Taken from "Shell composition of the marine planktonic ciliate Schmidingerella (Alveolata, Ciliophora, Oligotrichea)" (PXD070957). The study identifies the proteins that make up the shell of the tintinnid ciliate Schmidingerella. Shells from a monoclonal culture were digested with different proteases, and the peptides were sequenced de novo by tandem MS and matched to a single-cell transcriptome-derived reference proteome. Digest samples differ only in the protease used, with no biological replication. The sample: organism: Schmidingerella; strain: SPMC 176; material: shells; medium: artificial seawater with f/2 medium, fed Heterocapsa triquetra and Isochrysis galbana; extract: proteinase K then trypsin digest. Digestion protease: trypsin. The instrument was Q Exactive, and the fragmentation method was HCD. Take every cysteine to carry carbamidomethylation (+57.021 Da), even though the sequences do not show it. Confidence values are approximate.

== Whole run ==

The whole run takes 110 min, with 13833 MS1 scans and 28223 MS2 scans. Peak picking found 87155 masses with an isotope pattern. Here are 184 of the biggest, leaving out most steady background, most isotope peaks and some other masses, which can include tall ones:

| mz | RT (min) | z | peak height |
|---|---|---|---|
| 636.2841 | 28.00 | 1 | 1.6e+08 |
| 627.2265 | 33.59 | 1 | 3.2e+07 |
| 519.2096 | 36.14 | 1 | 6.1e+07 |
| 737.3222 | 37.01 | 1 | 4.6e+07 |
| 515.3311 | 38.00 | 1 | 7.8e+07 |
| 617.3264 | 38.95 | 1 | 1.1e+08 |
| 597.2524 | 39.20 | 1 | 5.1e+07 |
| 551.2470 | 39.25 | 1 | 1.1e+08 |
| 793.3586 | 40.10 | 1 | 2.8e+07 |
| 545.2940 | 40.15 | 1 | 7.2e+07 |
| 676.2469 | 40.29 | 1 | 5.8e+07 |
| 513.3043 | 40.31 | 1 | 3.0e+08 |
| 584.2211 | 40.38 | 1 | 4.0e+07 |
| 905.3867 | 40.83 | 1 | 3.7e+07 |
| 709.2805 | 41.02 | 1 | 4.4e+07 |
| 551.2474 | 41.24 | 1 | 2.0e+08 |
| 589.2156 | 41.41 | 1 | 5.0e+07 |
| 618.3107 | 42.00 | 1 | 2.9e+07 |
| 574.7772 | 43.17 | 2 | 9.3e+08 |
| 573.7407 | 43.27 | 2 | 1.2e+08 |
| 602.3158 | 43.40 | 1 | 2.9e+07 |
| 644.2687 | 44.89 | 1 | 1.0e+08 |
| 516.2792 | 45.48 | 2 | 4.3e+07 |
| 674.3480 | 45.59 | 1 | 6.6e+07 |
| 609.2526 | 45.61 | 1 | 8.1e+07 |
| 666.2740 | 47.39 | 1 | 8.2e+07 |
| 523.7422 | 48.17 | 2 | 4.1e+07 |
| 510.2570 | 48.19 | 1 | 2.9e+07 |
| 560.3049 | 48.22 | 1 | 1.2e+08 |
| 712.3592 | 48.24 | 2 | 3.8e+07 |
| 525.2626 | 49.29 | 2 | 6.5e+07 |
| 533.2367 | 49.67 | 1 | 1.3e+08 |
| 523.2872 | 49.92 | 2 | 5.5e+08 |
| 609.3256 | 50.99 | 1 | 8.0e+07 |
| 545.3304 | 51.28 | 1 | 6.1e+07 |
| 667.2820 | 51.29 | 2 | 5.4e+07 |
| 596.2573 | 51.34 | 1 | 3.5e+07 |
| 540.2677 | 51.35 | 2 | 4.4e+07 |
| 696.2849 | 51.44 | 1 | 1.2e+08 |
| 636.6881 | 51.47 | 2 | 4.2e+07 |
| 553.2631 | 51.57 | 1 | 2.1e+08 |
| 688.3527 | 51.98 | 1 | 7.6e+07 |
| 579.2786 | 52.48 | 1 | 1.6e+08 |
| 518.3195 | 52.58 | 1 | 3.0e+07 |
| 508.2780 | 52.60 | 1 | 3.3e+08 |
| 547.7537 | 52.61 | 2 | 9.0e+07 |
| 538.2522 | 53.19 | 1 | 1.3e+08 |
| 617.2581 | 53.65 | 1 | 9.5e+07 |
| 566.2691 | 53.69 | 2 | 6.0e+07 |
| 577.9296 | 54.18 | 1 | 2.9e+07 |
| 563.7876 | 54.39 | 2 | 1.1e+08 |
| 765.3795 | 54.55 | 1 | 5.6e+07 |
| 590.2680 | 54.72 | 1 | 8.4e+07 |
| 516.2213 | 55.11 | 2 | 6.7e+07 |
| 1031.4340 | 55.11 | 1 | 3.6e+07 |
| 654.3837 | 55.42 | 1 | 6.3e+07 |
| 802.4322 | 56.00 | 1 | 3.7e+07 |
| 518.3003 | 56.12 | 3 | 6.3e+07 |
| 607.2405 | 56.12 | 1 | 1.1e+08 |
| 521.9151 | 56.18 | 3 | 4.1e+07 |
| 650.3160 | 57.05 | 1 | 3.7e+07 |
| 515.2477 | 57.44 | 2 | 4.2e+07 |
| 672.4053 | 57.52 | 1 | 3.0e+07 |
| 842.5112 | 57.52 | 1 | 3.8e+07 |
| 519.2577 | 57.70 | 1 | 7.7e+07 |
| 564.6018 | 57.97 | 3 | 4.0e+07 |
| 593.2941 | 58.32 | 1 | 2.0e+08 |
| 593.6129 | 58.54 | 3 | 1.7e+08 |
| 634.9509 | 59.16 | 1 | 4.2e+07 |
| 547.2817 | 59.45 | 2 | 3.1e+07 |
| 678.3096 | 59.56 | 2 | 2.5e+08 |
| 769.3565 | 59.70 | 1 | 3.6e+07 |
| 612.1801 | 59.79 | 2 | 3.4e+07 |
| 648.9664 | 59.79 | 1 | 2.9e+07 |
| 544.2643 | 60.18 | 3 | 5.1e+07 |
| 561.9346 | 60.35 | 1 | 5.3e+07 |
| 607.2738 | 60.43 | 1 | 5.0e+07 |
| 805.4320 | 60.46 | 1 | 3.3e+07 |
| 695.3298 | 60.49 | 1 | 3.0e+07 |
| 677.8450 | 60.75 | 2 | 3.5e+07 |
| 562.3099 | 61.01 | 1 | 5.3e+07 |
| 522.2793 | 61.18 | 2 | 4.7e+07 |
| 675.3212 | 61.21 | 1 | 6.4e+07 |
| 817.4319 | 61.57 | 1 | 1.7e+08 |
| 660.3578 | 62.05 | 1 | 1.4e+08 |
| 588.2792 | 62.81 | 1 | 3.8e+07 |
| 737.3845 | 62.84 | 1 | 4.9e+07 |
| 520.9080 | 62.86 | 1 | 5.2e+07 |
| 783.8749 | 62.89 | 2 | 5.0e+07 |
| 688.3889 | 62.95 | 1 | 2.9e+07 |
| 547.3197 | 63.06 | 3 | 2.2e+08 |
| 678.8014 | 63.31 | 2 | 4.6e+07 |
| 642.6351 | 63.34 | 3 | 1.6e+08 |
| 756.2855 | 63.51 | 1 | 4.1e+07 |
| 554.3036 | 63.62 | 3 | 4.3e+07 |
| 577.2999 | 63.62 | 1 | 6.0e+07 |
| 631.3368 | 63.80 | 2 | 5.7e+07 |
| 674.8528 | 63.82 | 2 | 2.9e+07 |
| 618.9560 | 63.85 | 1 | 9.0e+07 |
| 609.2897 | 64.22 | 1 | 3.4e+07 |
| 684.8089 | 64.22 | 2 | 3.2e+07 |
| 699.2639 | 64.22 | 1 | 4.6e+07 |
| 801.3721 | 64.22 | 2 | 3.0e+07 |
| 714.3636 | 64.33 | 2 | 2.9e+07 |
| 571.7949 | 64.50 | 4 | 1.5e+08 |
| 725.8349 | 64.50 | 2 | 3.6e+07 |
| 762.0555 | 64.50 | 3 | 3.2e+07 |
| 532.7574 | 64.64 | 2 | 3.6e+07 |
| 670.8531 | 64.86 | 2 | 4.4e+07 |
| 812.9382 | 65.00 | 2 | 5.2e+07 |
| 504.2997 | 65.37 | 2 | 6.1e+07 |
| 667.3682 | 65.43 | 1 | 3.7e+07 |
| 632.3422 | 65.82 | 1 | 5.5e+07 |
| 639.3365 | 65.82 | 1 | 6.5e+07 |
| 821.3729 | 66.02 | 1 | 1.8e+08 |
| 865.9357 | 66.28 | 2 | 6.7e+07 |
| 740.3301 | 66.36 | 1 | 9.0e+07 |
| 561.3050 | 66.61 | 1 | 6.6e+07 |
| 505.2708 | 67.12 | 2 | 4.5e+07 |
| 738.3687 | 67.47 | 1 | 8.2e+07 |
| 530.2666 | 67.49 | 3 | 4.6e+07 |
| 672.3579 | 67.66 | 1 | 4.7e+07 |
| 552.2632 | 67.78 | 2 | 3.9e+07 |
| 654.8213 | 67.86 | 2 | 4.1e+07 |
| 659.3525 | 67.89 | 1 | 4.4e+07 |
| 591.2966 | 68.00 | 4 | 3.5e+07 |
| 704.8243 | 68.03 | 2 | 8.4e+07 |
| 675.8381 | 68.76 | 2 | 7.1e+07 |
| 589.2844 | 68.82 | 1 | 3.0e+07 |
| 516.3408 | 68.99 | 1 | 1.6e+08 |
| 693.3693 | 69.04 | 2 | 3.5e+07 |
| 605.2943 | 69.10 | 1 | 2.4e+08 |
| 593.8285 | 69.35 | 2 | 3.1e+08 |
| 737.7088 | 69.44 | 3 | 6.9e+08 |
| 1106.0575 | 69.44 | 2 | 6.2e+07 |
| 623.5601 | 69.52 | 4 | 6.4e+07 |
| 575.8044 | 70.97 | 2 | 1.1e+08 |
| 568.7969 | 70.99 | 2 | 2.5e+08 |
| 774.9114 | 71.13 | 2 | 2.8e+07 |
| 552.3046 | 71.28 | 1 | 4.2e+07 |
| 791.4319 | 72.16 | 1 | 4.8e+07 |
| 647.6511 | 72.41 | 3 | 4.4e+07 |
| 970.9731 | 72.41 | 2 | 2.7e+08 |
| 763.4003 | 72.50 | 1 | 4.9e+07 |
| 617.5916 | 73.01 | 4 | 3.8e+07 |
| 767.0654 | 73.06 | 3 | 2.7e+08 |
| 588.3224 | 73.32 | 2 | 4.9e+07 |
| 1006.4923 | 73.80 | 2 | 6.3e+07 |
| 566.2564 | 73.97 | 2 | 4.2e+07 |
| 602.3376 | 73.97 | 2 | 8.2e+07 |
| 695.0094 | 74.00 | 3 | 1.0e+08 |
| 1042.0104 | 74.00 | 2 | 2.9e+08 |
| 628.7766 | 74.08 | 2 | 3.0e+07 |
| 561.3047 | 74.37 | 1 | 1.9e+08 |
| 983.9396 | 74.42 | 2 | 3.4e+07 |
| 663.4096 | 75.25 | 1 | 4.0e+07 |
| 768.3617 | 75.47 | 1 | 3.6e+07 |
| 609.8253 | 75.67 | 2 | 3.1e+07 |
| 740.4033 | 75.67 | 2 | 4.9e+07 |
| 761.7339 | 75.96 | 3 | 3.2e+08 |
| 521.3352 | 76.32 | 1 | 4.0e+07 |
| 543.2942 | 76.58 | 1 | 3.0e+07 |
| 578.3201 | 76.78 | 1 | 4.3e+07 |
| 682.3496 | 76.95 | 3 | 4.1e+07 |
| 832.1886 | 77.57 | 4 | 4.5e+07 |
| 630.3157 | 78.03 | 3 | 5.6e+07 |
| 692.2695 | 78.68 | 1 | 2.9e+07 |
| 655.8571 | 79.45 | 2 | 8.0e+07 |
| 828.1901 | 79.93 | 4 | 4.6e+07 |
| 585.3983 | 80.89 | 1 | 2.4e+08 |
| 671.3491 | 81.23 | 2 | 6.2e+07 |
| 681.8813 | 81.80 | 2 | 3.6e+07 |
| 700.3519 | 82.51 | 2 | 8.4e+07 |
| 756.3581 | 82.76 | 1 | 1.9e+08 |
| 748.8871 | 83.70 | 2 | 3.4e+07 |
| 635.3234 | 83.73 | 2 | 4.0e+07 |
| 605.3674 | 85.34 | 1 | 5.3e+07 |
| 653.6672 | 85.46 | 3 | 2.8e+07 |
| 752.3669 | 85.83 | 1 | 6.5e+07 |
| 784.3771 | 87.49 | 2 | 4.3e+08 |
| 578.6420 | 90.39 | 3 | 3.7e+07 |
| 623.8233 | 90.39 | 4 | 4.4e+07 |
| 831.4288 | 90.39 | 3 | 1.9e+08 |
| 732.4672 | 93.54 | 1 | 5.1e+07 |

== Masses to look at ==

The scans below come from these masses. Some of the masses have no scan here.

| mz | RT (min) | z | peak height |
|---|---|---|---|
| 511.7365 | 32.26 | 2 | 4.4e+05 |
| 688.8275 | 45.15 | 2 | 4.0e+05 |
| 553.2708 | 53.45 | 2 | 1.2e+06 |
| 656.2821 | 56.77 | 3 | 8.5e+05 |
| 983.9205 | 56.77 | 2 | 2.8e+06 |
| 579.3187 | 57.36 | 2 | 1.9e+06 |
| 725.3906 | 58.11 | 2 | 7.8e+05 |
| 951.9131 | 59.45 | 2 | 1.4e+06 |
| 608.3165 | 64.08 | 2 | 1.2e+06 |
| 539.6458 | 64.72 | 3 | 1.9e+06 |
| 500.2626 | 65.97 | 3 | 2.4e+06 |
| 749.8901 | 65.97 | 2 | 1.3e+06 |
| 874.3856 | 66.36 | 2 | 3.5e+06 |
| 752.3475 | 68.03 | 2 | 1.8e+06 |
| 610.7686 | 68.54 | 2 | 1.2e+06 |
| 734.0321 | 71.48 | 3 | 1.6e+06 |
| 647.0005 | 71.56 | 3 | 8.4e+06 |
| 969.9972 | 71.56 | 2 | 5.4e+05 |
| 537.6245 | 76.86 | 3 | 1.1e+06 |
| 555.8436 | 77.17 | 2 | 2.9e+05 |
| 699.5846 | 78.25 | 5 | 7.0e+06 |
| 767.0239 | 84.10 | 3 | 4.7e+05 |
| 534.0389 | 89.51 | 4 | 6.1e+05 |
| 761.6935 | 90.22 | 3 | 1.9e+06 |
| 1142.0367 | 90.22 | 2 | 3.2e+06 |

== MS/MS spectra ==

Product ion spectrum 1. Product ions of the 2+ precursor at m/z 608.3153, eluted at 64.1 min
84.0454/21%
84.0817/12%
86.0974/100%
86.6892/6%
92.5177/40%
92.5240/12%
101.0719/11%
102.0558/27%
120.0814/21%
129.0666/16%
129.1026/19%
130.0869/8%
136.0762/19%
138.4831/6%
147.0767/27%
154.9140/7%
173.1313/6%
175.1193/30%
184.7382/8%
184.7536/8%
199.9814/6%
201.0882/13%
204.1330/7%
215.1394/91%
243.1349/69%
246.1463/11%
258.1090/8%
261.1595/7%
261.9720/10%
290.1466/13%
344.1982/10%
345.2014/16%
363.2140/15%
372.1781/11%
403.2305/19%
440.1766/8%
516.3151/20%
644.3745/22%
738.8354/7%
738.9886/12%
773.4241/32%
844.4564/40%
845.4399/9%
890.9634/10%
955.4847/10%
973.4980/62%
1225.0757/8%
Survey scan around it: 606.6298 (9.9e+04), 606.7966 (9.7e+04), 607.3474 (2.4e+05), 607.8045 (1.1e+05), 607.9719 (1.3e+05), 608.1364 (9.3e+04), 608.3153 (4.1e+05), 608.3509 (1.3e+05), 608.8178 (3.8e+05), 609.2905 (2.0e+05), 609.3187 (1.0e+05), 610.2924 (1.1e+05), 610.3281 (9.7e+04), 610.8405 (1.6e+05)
Fragment ions: 84.0454 = E-H2O immonium; 86.0974 = L/I immonium; 101.0719 = Q immonium; 102.0558 = E immonium; 175.1193 = y1; 201.0882 = EA internal; 215.1394 = a2; 243.1349 = b2; 258.1090 = EQ internal; 290.1466 = y2; 372.1781 = b3; 403.2305 = y3; 516.3151 = y4; 644.3745 = y5; 773.4241 = y6; 844.4564 = y7; 955.4847 = y8-H2O; 973.4980 = y8
Interpretation: LEEAEQLLDR, 99%

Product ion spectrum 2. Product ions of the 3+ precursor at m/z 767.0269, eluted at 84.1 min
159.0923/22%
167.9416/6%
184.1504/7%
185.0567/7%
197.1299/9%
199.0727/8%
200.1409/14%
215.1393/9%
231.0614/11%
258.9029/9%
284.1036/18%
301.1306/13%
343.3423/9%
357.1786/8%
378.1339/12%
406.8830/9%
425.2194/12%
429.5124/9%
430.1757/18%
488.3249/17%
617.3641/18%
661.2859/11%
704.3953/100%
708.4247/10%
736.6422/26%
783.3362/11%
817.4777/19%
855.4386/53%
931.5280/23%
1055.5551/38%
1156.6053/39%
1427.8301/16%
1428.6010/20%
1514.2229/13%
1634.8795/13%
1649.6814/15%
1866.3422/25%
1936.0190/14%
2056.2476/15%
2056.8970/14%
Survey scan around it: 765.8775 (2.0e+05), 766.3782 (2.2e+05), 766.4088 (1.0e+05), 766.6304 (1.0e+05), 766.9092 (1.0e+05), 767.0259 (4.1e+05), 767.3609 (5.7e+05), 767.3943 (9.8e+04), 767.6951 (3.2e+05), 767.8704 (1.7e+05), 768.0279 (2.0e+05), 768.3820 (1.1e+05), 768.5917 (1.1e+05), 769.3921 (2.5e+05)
Fragment ions: 159.0923 = W immonium; 284.1036 = b2-NH3; 301.1306 = b2; 357.1786 = NEI internal; 378.1339 = FDD internal; 430.1757 = b3; 488.3249 = y4; 617.3641 = y5; 704.3953 = y6; 817.4777 = y7; 931.5280 = y8
Interpretation: WNEIVDSFDDM(ox)NLSESLLR, 90%

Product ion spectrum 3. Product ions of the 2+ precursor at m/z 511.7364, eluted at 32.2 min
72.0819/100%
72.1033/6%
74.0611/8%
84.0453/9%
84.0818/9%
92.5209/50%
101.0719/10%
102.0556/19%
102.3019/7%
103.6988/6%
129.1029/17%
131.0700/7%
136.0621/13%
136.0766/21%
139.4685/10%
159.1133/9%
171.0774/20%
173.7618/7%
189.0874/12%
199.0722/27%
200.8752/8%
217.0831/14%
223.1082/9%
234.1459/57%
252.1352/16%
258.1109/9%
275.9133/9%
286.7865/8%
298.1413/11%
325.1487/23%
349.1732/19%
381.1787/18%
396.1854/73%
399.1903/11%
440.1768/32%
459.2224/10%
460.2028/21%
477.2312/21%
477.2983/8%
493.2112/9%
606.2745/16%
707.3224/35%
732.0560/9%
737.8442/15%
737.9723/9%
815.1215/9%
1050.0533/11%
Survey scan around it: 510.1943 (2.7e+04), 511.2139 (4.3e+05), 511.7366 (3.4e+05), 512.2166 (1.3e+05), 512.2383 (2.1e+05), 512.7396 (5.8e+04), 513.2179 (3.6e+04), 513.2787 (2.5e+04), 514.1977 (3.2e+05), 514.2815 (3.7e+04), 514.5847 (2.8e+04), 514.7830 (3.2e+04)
Fragment ions: 72.0819 = V immonium; 74.0611 = T immonium; 84.0453 = E-H2O immonium; 84.0818 = K-NH3 immonium; 101.0719 = Q immonium; 102.0556 = a1; 129.1029 = y1-H2O; 189.0874 = a2; 199.0722 = b2-H2O; 217.0831 = b2; 234.1459 = y2; 258.1109 = EQ internal; 298.1413 = b3-H2O; 349.1732 = y3; 399.1903 = b4-H2O; 459.2224 = y4-H2O; 460.2028 = y4-NH3; 477.2312 = y4; 606.2745 = y5; 707.3224 = y6
Interpretation: ESVTEQDSK, 99%

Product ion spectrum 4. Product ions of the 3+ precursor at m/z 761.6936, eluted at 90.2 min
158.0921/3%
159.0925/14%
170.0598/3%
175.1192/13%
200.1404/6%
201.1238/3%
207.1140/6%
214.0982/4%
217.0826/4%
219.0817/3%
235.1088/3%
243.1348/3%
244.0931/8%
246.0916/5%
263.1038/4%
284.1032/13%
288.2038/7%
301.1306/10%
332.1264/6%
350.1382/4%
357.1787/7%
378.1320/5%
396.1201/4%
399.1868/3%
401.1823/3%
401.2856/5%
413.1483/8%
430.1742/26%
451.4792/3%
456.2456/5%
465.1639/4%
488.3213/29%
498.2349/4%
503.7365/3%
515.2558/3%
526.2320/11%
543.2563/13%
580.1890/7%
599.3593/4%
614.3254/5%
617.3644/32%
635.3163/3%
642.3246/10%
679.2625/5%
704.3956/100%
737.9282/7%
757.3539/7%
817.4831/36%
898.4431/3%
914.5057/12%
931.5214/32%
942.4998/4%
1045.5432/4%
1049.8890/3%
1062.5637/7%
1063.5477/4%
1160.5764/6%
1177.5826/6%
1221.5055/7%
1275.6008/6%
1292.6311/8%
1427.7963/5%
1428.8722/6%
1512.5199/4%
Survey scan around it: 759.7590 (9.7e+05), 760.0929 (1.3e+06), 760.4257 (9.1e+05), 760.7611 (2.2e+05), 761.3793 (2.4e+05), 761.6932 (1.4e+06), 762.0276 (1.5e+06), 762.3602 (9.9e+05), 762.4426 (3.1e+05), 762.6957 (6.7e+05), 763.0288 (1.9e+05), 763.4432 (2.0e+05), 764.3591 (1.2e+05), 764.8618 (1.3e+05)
Against scan 2, this peptide measures about 16.00 Da lighter. Recurring here: that scan's b2, b3, y4, y5, y6, y7 and y8.
Fragment ions: 158.0921 = y1-NH3; 159.0925 = W immonium; 175.1192 = y1; 201.1238 = LS internal; 207.1140 = SF-CO internal; 217.0826 = SE internal; 235.1088 = SF internal; 243.1348 = EI internal; 244.0931 = NE internal; 246.0916 = MN internal; 263.1038 = FD internal; 284.1032 = b2-NH3; 288.2038 = y2; 301.1306 = b2; 332.1264 = DSF-H2O internal; 350.1382 = DSF internal; 357.1787 = NEI internal; 378.1320 = FDD internal; 401.2856 = y3; 413.1483 = b3-NH3; 430.1742 = b3; 456.2456 = NEIV internal; 465.1639 = DSFD internal; 488.3213 = y4; 526.2320 = b4-NH3; 543.2563 = b4; 599.3593 = y5-H2O; 617.3644 = y5; 642.3246 = b5; 704.3956 = y6; 757.3539 = b6; 817.4831 = y7; 914.5057 = y8-NH3; 931.5214 = y8; 1045.5432 = y9-NH3; 1062.5637 = y9; 1160.5764 = y10-NH3; 1177.5826 = y10; 1221.5055 = b10; 1275.6008 = y11-NH3; 1292.6311 = y11
Interpretation: WNEIVDSFDDMNLSESLLR, 99%

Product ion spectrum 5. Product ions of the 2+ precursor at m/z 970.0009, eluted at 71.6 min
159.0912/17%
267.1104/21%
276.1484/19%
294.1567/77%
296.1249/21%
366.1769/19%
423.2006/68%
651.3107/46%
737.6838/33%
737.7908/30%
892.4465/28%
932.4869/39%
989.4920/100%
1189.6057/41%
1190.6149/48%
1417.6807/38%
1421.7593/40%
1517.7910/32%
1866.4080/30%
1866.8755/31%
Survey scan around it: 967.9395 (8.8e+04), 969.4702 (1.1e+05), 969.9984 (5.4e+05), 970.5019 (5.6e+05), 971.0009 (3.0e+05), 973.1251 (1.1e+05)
Fragment ions: 159.0912 = W immonium; 267.1104 = HE internal; 276.1484 = b3-H2O; 294.1567 = b3; 366.1769 = VHE internal; 423.2006 = b4; 651.3107 = b6; 892.4465 = y7; 932.4869 = b9-H2O; 989.4920 = y8; 1189.6057 = y10; 1190.6149 = y10 iso1
Interpretation: GVHEVEVTVPDTITEWK, 90%

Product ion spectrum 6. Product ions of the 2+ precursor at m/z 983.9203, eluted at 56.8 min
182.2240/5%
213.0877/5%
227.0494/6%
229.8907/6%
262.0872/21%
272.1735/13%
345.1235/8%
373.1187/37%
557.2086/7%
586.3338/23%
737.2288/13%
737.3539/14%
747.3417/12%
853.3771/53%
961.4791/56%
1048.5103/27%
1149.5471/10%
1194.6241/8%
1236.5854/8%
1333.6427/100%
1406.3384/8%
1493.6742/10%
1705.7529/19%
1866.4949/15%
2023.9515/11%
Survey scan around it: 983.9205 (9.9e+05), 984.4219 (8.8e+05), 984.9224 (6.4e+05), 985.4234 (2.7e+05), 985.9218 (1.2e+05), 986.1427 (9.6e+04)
Fragment ions: 213.0877 = PD internal; 262.0872 = b2; 272.1735 = y2; 345.1235 = CPS internal; 373.1187 = CPD internal; 557.2086 = PDCPS internal; 586.3338 = y5; 747.3417 = y13(2+); 853.3771 = y15(2+); 961.4791 = y8; 1048.5103 = y9; 1149.5471 = y10; 1236.5854 = y11; 1333.6427 = y12; 1493.6742 = y13; 1705.7529 = y15
Interpretation: TCPDCPSTSPYDLSNPR, 99%

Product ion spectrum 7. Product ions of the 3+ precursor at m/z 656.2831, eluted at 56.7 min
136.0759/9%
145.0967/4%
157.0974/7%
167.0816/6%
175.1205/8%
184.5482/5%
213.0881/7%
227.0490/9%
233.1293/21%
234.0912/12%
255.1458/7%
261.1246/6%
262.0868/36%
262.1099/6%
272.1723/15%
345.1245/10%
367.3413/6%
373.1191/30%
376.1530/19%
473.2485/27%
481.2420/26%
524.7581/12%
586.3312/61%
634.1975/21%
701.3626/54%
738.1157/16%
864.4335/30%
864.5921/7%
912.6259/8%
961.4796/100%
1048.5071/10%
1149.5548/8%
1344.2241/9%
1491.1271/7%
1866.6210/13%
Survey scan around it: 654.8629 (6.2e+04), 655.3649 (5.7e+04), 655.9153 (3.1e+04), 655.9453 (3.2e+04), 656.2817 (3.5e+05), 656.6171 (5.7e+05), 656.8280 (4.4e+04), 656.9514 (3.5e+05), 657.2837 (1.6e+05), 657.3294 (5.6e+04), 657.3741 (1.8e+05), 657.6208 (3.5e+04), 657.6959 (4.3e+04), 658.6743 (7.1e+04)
Same neutral mass as scan 6, at another charge and at about the same time. Recurring here: that scan's b2, y2, y5, y8, y9 and y10.
Fragment ions: 136.0759 = Y immonium; 175.1205 = y1; 213.0881 = PD internal; 233.1293 = PY-CO internal; 234.0912 = a2; 255.1458 = y2-NH3; 261.1246 = PY internal; 262.0868 = b2; 272.1723 = y2; 345.1245 = CPS internal; 373.1191 = CPD internal; 376.1530 = PYD internal; 473.2485 = y4; 481.2420 = y8(2+); 524.7581 = y9(2+); 586.3312 = y5; 634.1975 = b5; 701.3626 = y6; 864.4335 = y7; 961.4796 = y8; 1048.5071 = y9; 1149.5548 = y10
Interpretation: TCPDCPSTSPYDLSNPR, 99%

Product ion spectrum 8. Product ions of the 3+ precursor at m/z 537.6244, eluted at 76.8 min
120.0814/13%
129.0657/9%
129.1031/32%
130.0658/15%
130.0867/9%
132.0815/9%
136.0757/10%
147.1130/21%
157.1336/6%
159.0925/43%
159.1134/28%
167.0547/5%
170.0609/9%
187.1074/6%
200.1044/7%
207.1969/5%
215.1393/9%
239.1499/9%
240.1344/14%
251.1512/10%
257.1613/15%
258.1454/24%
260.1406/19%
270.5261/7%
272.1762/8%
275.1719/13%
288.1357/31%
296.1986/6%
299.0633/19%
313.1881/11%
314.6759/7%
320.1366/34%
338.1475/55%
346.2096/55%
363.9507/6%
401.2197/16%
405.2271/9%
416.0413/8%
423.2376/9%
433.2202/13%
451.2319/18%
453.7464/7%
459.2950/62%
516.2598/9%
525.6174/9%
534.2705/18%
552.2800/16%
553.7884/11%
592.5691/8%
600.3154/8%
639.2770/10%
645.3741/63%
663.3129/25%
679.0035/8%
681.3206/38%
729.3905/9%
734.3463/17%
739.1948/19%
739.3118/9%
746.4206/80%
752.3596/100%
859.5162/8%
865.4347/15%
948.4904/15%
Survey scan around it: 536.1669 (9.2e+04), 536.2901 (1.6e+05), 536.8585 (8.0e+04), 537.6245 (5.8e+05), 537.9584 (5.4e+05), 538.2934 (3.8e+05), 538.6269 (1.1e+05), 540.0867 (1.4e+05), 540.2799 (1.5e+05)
Fragment ions: 129.1031 = y1-H2O; 130.0867 = y1-NH3; 147.1130 = y1; 159.0925 = W immonium; 200.1044 = AQ internal; 215.1393 = IT internal; 251.1512 = HI internal; 257.1613 = y2-H2O; 258.1454 = y2-NH3; 260.1406 = TW-CO internal; 275.1719 = y2; 288.1357 = TW internal; 313.1881 = LAQ internal; 314.6759 = y5-NH3(2+); 320.1366 = b3-H2O; 338.1475 = b3; 346.2096 = y3; 401.2197 = LTW internal; 423.2376 = a4; 433.2202 = b8(2+); 451.2319 = b4; 459.2950 = y4; 534.2705 = b5-H2O; 552.2800 = b5; 645.3741 = y5; 663.3129 = b6-H2O; 681.3206 = b6; 729.3905 = y6-NH3; 734.3463 = b7-H2O; 746.4206 = y6; 752.3596 = b7; 859.5162 = y7; 865.4347 = b8; 948.4904 = b9-H2O
Interpretation: EAHITEALTWLAQK, 99%

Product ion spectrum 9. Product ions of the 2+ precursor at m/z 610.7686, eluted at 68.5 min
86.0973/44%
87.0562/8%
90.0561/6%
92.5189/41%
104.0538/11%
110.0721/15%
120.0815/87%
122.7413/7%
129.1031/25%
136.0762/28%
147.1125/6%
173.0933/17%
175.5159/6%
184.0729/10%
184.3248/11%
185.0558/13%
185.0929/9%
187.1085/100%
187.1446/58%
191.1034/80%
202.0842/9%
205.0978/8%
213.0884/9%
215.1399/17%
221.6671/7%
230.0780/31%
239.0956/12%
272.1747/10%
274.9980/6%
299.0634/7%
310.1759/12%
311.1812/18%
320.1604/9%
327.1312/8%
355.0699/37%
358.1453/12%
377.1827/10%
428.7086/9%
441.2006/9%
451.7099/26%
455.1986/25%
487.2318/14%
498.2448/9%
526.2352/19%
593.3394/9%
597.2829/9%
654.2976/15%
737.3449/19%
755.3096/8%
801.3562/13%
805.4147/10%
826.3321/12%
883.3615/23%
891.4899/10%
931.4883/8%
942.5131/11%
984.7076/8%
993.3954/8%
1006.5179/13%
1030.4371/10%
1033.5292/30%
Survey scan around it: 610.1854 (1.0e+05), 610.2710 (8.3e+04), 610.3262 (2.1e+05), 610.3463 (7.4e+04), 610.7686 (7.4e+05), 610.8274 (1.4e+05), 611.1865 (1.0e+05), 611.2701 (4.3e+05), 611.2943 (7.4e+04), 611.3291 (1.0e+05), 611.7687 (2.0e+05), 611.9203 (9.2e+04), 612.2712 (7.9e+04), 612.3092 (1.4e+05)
Fragment ions: 87.0562 = a1; 90.0561 = y1; 104.0538 = M immonium; 120.0815 = F immonium; 173.0933 = y2-H2O; 191.1034 = y2; 202.0842 = a2; 230.0780 = b2; 320.1604 = y3-H2O; 327.1312 = b3; 358.1453 = PME internal; 377.1827 = y4-H2O; 455.1986 = PPME internal; 526.2352 = PPMEA internal; 755.3096 = b7; 826.3321 = b8; 883.3615 = b9; 1030.4371 = b10
Interpretation: NDPPMEAAGFTA, 99%

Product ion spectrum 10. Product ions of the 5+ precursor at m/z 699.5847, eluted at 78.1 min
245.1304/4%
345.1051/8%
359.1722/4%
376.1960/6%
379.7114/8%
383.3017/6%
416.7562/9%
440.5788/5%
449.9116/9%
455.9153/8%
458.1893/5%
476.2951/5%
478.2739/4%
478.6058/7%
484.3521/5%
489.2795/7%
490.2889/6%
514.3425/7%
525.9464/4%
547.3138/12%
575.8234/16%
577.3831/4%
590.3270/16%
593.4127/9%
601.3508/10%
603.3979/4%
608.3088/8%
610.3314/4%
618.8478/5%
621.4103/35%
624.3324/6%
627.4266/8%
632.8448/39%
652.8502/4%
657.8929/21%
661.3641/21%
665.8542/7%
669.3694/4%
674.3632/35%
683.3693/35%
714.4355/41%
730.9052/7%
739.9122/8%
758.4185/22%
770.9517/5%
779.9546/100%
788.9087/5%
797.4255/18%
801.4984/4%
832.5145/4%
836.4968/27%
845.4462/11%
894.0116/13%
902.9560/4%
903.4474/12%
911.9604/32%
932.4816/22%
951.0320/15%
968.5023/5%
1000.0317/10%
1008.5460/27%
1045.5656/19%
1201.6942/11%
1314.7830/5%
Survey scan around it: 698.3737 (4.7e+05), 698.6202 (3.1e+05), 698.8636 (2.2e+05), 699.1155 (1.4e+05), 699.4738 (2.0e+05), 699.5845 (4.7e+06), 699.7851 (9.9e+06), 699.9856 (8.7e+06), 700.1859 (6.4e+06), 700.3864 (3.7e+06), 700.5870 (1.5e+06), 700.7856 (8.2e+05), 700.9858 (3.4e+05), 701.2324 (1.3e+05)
Fragment ions: -
Interpretation: no peptide assigned

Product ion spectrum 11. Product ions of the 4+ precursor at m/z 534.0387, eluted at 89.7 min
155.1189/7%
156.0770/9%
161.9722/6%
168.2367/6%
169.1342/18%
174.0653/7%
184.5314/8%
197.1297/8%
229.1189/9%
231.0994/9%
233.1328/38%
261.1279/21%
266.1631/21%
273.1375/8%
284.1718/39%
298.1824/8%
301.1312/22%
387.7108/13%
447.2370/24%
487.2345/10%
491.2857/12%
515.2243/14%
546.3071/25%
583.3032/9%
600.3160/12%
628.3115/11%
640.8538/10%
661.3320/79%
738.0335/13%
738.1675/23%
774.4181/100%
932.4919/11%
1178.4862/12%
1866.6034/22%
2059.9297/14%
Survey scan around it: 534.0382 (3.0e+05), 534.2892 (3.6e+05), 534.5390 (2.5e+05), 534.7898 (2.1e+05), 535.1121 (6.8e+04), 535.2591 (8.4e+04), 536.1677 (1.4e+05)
Fragment ions: 197.1297 = b2-CH4SO; 229.1189 = ID internal; 231.0994 = TE internal; 233.1328 = a2; 261.1279 = b2; 266.1631 = y2-H2O; 273.1375 = YH-CO internal; 284.1718 = y2; 301.1312 = YH internal; 387.7108 = y6(2+); 447.2370 = y3; 515.2243 = DVYH internal; 546.3071 = y4; 661.3320 = y5; 774.4181 = y6; 932.4919 = b8
Interpretation: M(ox)LTELEKALNSIIDVYHK, 90%

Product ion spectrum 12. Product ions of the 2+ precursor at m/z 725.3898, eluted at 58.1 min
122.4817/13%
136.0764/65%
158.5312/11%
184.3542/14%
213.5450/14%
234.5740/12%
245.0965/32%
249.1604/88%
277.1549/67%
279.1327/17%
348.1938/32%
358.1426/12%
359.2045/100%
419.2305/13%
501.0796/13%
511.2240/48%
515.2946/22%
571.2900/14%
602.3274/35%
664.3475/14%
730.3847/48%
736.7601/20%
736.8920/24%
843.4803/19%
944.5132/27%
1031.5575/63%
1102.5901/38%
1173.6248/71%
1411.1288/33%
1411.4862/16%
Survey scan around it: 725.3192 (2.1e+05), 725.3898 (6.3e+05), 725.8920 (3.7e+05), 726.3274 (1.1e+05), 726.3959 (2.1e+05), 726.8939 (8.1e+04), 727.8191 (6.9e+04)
Fragment ions: 136.0764 = Y immonium; 249.1604 = a2; 277.1549 = b2; 348.1938 = b3; 359.2045 = y3; 419.2305 = b4; 515.2946 = y5; 602.3274 = y6; 730.3847 = y7; 843.4803 = y8; 944.5132 = y9; 1031.5575 = y10; 1102.5901 = y11; 1173.6248 = y12
Interpretation: IYAASTLQSGVPSR, 99%

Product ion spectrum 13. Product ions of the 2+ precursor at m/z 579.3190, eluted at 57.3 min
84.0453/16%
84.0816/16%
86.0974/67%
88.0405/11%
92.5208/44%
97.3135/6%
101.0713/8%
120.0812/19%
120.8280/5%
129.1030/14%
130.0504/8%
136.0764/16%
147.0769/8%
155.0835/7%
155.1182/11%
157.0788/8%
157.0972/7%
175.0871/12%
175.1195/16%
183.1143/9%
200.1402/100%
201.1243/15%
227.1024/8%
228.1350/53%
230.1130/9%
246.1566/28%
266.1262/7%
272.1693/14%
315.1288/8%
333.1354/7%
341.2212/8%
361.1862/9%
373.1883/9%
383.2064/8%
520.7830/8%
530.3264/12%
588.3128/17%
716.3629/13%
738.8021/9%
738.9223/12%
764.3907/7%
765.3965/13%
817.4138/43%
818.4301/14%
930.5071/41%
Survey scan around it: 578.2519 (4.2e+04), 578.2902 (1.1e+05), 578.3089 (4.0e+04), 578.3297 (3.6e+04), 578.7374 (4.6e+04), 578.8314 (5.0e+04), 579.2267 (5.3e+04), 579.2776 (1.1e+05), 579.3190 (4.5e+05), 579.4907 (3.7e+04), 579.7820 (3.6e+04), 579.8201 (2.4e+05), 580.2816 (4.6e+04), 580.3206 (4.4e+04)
Fragment ions: 84.0453 = Q-NH3 immonium; 86.0974 = L/I immonium; 88.0405 = D immonium; 101.0713 = Q immonium; 175.1195 = y1; 200.1402 = a2; 228.1350 = b2; 230.1130 = TQ internal; 246.1566 = y2; 341.2212 = b3; 361.1862 = y3; 588.3128 = y5; 716.3629 = y6; 817.4138 = y7; 930.5071 = y8
Interpretation: NIITQQVDAR, 99%

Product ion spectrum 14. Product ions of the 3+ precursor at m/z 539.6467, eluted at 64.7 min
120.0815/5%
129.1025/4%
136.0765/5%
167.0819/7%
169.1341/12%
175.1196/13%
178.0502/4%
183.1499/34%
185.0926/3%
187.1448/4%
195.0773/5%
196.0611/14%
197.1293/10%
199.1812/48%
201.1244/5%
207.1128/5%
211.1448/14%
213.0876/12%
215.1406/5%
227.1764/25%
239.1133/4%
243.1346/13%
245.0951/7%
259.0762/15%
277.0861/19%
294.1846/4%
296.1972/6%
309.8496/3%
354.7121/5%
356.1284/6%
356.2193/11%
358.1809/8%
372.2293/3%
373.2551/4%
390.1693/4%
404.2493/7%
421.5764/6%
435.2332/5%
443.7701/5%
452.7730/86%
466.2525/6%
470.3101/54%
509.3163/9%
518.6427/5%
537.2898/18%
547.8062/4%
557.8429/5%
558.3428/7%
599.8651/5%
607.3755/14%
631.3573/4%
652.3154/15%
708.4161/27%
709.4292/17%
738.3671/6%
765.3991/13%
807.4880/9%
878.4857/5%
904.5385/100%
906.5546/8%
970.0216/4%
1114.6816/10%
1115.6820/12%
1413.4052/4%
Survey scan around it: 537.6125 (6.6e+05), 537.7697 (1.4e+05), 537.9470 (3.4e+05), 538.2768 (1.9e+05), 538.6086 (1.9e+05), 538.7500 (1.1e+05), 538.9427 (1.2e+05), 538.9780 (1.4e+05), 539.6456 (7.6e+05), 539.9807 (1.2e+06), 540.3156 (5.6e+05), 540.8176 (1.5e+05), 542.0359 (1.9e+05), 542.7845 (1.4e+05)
Fragment ions: 169.1341 = PV-CO internal; 175.1196 = y1; 183.1499 = PL-CO internal; 197.1293 = PV internal; 199.1812 = a2; 201.1244 = VT internal; 211.1448 = PL internal; 215.1406 = LE-CO internal; 227.1764 = b2; 239.1133 = TH internal; 243.1346 = LE internal; 245.0951 = M(ox)P internal; 259.0762 = EM(ox)-H2O internal; 277.0861 = EM(ox) internal; 296.1972 = PVV internal; 354.7121 = y6(2+); 356.2193 = b3; 358.1809 = M(ox)PL internal; 373.2551 = y3; 390.1693 = LEM(ox) internal; 404.2493 = y7(2+); 435.2332 = PVTH internal; 443.7701 = y8-H2O(2+); 452.7730 = y8(2+); 470.3101 = y4; 509.3163 = y9(2+); 557.8429 = y10(2+); 607.3755 = y5; 631.3573 = y11(2+); 708.4161 = y6; 807.4880 = y7; 904.5385 = y8; 1114.6816 = y10; 1115.6820 = y10 iso1
Interpretation: LLEM(ox)PLPVTHPVVR, 99%

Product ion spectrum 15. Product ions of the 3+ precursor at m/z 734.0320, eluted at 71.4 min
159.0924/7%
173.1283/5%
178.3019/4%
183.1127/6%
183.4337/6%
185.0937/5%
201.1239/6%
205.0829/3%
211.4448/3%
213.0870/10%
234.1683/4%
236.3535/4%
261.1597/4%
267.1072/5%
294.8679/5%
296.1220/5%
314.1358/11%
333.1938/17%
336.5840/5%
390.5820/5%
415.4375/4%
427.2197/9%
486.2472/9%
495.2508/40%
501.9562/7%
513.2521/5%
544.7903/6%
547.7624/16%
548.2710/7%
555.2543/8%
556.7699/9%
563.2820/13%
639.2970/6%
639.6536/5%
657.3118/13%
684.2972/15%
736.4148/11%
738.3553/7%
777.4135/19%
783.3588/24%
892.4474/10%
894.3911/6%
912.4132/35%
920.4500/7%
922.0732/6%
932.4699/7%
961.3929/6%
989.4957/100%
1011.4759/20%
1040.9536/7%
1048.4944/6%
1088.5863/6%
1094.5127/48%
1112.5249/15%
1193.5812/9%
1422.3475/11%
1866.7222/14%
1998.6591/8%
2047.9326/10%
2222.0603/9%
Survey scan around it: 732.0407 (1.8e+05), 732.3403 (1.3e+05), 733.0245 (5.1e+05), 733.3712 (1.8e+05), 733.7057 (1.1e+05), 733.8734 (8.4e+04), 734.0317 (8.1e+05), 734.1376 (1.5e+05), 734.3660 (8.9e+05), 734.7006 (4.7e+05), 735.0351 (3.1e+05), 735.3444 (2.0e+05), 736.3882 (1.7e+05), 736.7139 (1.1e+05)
Compared with scan 5, the neutral mass is about 261.09 Da heavier. Shared peaks include that scan's y7 and y8. Moved by the same mass: that scan's b3 to 555.2543 (b6 here), b4 to 684.2972 (b7 here), b6 to 912.4132 (b9 here).
Fragment ions: 159.0924 = W immonium; 173.1283 = VT-CO internal; 183.1127 = VT-H2O internal; 185.0937 = PD-CO internal; 201.1239 = VT internal; 213.0870 = PD internal; 267.1072 = HE internal; 314.1358 = PDT internal; 333.1938 = y2; 427.2197 = PDTI internal; 486.2472 = y8-H2O(2+); 495.2508 = y8(2+); 544.7903 = y9(2+); 547.7624 = b11-H2O(2+); 555.2543 = b6; 556.7699 = b11(2+); 563.2820 = y4; 657.3118 = PDTITE internal; 684.2972 = b7; 777.4135 = y6; 783.3588 = b8; 892.4474 = y7; 894.3911 = b9-H2O; 912.4132 = b9; 932.4699 = y16-H2O(2+); 989.4957 = y8; 1011.4759 = b10; 1048.4944 = y19-NH3(2+); 1094.5127 = b11-H2O; 1112.5249 = b11; 1193.5812 = b12-H2O
Interpretation: SSSGVHEVEVTVPDTITEWK, 99%

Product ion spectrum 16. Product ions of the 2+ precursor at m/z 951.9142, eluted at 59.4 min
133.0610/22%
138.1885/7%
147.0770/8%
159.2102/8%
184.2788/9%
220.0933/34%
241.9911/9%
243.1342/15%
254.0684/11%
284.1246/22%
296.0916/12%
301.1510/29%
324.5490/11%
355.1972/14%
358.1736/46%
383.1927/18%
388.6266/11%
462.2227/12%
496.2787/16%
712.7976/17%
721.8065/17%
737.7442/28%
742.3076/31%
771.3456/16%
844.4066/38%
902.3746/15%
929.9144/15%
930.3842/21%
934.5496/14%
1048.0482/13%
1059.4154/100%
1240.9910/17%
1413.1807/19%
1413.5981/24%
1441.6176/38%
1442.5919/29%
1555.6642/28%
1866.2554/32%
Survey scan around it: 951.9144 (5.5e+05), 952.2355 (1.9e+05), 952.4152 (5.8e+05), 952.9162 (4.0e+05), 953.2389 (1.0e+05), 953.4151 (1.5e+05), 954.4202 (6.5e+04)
Fragment ions: 133.0610 = y1; 220.0933 = y2; 243.1342 = IE internal; 284.1246 = PEG internal; 383.1927 = PEGV internal; 462.2227 = y4; 496.2787 = PEGVI internal; 712.7976 = b14-NH3(2+); 742.3076 = b7; 844.4066 = y8; 902.3746 = a9; 930.3842 = b9; 1059.4154 = b10; 1413.5981 = y14-NH3; 1441.6176 = b14
Interpretation: SRDNGPDGMEPEGVIESN, 90%

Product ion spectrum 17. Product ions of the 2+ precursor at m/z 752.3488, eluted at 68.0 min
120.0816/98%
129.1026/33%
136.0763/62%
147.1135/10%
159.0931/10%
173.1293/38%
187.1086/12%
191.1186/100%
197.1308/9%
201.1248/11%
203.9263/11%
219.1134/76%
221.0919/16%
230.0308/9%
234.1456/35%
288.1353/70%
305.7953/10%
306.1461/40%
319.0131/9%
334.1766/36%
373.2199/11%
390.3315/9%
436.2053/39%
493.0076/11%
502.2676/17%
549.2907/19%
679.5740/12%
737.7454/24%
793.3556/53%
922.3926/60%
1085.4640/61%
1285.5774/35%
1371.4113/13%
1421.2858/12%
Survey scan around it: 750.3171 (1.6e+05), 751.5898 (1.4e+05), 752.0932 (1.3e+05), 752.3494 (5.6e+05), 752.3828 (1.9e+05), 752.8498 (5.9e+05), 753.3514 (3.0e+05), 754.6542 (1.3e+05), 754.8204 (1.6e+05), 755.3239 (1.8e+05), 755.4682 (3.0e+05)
Fragment ions: 120.0816 = F immonium; 129.1026 = y1-H2O; 136.0763 = Y immonium; 147.1135 = y1; 173.1293 = SL-CO internal; 191.1186 = a2; 201.1248 = SL internal; 219.1134 = b2; 234.1456 = y2; 288.1353 = b3-H2O; 306.1461 = b3; 436.2053 = y4; 549.2907 = y5; 793.3556 = y7; 922.3926 = y8; 1085.4640 = y9; 1285.5774 = y11
Interpretation: AFSLYEDEISDSK, 99%

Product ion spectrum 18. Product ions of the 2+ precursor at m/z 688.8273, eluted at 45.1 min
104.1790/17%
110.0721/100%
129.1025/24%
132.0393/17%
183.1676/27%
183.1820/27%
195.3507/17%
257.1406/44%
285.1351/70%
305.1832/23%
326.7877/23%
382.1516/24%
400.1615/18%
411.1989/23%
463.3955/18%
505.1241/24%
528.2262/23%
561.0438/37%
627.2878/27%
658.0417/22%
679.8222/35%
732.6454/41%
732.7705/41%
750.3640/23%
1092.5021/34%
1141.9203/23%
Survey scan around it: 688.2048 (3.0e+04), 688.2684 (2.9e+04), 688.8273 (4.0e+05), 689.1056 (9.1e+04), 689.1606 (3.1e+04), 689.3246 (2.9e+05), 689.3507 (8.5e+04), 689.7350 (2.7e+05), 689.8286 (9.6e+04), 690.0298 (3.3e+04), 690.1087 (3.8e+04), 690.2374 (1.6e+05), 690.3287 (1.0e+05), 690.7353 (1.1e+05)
Fragment ions: 110.0721 = H immonium; 129.1025 = y1-H2O; 257.1406 = a2; 285.1351 = b2; 305.1832 = y3; 382.1516 = b3-H2O; 400.1615 = b3; 528.2262 = b4; 627.2878 = b5; 679.8222 = precursor-H2O(2+); 750.3640 = y7; 1092.5021 = y10
Interpretation: HFDQVTENTTGK, 85%

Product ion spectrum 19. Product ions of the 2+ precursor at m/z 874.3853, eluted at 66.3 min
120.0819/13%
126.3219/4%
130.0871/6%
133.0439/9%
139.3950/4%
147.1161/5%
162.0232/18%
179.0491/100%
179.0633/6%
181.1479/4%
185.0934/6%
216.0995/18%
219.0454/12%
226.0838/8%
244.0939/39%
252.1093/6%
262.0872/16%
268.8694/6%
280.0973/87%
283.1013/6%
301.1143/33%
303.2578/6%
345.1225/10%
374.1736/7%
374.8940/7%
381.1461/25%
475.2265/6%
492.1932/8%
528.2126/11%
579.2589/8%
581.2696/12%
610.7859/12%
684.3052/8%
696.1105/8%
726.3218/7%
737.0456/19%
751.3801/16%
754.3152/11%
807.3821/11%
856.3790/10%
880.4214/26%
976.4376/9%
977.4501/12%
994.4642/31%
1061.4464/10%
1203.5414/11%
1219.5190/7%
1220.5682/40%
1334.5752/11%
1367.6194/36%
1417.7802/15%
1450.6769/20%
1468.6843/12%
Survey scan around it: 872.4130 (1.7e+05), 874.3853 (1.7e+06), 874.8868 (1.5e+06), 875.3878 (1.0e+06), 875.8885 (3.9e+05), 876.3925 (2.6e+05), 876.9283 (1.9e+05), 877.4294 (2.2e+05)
Fragment ions: 120.0819 = F immonium; 133.0439 = C(cam) immonium; 179.0491 = y1; 216.0995 = a2; 226.0838 = b2-H2O; 244.0939 = b2; 252.1093 = HN internal; 262.0872 = y2-H2O; 280.0973 = y2; 283.1013 = b3-H2O; 301.1143 = b3; 374.1736 = PEF internal; 381.1461 = y3; 528.2126 = y4; 610.7859 = b11(2+); 684.3052 = b12(2+); 726.3218 = b7-NH3; 754.3152 = y6; 880.4214 = b8; 976.4376 = b9-H2O; 977.4501 = b9-NH3; 994.4642 = b9; 1203.5414 = b11-NH3; 1219.5190 = y10; 1220.5682 = b11; 1334.5752 = y11; 1367.6194 = b12; 1450.6769 = b13-H2O; 1468.6843 = b13
Interpretation: NEGIDLTHNPEFTTC, 99%

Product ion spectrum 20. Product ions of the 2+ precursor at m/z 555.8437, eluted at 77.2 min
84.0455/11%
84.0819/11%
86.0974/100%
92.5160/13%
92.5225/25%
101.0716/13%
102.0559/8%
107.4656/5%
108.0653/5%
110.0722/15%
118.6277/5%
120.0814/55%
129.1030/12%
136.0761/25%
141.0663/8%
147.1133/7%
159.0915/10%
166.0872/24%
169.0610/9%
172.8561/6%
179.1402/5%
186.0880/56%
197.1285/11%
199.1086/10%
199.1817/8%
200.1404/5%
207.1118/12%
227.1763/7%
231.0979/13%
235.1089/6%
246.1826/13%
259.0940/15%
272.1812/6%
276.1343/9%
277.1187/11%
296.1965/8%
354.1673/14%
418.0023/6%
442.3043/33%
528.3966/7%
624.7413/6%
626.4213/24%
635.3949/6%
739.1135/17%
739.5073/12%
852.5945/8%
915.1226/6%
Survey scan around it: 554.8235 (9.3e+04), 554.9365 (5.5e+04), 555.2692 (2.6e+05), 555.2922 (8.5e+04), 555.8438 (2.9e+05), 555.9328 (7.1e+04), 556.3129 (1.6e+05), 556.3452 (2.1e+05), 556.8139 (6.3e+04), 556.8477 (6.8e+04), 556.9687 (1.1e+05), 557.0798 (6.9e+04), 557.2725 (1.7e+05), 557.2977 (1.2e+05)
Fragment ions: 84.0455 = E-H2O immonium; 84.0819 = K-NH3 immonium; 86.0974 = L/I immonium; 102.0559 = a1; 129.1030 = y1-H2O; 147.1133 = y1; 231.0979 = a2; 246.1826 = y2; 259.0940 = b2; 296.1965 = PVV internal; 354.1673 = b3-H2O; 442.3043 = y4; 626.4213 = y6; 739.5073 = y7; 852.5945 = y8
Interpretation: EELLAIPVVK, 99%

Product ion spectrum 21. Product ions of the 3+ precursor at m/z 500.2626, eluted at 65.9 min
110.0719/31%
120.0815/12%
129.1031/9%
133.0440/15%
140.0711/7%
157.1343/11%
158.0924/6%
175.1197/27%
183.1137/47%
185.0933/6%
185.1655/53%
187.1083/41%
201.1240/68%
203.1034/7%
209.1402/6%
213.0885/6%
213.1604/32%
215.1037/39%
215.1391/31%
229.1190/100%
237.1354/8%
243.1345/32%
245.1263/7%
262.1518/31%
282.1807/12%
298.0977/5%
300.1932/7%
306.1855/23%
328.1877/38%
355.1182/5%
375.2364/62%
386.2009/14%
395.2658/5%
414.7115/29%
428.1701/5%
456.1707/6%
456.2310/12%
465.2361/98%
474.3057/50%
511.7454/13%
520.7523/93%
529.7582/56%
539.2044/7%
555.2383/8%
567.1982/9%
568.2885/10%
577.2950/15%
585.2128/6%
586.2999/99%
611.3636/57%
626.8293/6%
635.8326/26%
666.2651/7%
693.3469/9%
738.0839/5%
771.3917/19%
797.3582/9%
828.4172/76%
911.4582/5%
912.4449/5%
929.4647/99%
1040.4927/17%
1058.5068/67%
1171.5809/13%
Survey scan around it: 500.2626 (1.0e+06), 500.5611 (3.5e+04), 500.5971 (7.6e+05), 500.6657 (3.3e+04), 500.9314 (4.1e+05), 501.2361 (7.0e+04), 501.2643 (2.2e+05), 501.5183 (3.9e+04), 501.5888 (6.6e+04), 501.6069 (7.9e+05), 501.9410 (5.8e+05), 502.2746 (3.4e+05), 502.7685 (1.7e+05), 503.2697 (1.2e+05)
Fragment ions: 110.0719 = H immonium; 133.0440 = C(cam) immonium; 158.0924 = y1-NH3; 175.1197 = y1; 185.1655 = VL-CO internal; 187.1083 = DV-CO internal; 201.1240 = a2; 209.1402 = HV-CO internal; 213.1604 = VL internal; 215.1037 = DV internal; 215.1391 = LE-CO internal; 229.1190 = b2; 237.1354 = HV internal; 243.1345 = LE internal; 245.1263 = y2-NH3; 262.1518 = y2; 298.0977 = CH internal; 300.1932 = a3; 306.1855 = y5(2+); 328.1877 = b3; 355.1182 = GCH internal; 375.2364 = y3; 386.2009 = y6(2+); 414.7115 = y7(2+); 456.1707 = TGCH internal; 456.2310 = y8-H2O(2+); 465.2361 = y8(2+); 474.3057 = y4; 520.7523 = y9-H2O(2+); 529.7582 = y9(2+); 577.2950 = y10-H2O(2+); 586.2999 = y10(2+); 611.3636 = y5; 626.8293 = y11-H2O(2+); 635.8326 = y11(2+); 693.3469 = y12(2+); 771.3917 = y6; 828.4172 = y7; 911.4582 = y8-H2O; 912.4449 = y8-NH3; 929.4647 = y8; 1040.4927 = y9-H2O; 1058.5068 = y9
Interpretation: LDVLETGCHVLSR, 99%

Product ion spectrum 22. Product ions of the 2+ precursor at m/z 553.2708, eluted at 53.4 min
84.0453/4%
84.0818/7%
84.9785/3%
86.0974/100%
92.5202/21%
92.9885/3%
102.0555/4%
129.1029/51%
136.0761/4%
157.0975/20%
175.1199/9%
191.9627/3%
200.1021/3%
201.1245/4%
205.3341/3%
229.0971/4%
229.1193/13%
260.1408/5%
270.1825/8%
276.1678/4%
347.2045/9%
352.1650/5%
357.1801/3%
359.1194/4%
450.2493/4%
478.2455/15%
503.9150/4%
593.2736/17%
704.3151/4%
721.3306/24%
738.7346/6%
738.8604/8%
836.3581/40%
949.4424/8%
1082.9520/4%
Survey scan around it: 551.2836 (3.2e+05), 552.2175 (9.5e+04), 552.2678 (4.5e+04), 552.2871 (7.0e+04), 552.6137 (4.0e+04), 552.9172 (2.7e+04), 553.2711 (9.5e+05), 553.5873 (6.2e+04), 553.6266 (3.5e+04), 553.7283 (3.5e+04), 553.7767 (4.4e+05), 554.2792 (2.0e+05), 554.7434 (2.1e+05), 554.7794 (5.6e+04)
Fragment ions: 84.0453 = Q-NH3 immonium; 86.0974 = L/I immonium; 129.1029 = a2; 157.0975 = b2; 175.1199 = y1; 201.1245 = ID-CO internal; 229.1193 = ID internal; 270.1825 = b3; 276.1678 = y2; 347.2045 = y3; 352.1650 = y6-H2O(2+); 357.1801 = IDQ internal; 359.1194 = DQD internal; 478.2455 = y4; 593.2736 = y5; 721.3306 = y6; 836.3581 = y7; 949.4424 = y8
Interpretation: GVIDQDMATR, 99%

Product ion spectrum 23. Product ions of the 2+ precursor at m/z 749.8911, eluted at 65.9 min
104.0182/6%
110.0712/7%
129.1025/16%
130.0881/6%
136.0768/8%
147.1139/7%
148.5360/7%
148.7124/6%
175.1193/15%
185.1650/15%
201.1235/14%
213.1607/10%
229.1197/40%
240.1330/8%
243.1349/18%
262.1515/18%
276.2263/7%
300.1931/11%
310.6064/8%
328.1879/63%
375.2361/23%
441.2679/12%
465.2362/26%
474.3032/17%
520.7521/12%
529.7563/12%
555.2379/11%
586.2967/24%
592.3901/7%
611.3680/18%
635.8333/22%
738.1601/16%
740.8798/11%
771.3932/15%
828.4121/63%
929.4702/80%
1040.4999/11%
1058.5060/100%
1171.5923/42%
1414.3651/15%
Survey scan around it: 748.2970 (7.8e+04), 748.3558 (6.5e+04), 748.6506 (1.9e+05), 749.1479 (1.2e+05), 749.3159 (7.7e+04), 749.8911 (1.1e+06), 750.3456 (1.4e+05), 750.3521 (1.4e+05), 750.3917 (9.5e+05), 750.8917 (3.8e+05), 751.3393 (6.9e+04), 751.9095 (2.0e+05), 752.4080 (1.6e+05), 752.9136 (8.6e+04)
The same neutral mass as scan 21, in a different charge state and at about the same time. Recurring here: that scan's y6, y7, y8, y8(2+), y9, y9(2+), y10(2+) and y11(2+).
Fragment ions: 110.0712 = H immonium; 175.1193 = y1; 185.1650 = VL-CO internal; 201.1235 = a2; 213.1607 = VL internal; 229.1197 = b2; 243.1349 = LE internal; 262.1515 = y2; 300.1931 = a3; 328.1879 = b3; 375.2361 = y3; 441.2679 = b4; 465.2362 = y8(2+); 474.3032 = y4; 520.7521 = y9-H2O(2+); 529.7563 = y9(2+); 586.2967 = y10(2+); 611.3680 = y5; 635.8333 = y11(2+); 740.8798 = precursor-H2O(2+); 771.3932 = y6; 828.4121 = y7; 929.4702 = y8; 1040.4999 = y9-H2O; 1058.5060 = y9; 1171.5923 = y10
Interpretation: LDVLETGCHVLSR, 99%

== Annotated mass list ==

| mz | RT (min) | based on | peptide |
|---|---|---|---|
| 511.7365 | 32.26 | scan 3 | ESVTEQDSK |
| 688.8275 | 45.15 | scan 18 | HFDQVTENTTGK |
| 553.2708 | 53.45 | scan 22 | GVIDQDMATR |
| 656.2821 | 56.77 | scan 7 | TCPDCPSTSPYDLSNPR |
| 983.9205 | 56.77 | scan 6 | TCPDCPSTSPYDLSNPR |
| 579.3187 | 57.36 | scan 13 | NIITQQVDAR |
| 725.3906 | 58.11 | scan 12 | IYAASTLQSGVPSR |
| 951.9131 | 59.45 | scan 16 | SRDNGPDGMEPEGVIESN |
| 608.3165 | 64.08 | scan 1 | LEEAEQLLDR |
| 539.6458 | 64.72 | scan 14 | LLEM(ox)PLPVTHPVVR |
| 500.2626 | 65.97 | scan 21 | LDVLETGCHVLSR |
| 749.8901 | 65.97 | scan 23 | LDVLETGCHVLSR |
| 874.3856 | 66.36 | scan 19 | NEGIDLTHNPEFTTC |
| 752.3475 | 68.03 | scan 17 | AFSLYEDEISDSK |
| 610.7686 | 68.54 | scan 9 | NDPPMEAAGFTA |
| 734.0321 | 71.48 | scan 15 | SSSGVHEVEVTVPDTITEWK |
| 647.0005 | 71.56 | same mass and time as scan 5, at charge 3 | GVHEVEVTVPDTITEWK |
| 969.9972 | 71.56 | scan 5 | GVHEVEVTVPDTITEWK |
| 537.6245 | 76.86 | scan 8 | EAHITEALTWLAQK |
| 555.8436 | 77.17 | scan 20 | EELLAIPVVK |
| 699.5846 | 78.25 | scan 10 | unknown |
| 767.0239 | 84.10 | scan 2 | WNEIVDSFDDM(ox)NLSESLLR |
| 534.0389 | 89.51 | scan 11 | M(ox)LTELEKALNSIIDVYHK |
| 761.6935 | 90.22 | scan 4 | WNEIVDSFDDMNLSESLLR |
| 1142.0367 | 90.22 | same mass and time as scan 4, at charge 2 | WNEIVDSFDDMNLSESLLR |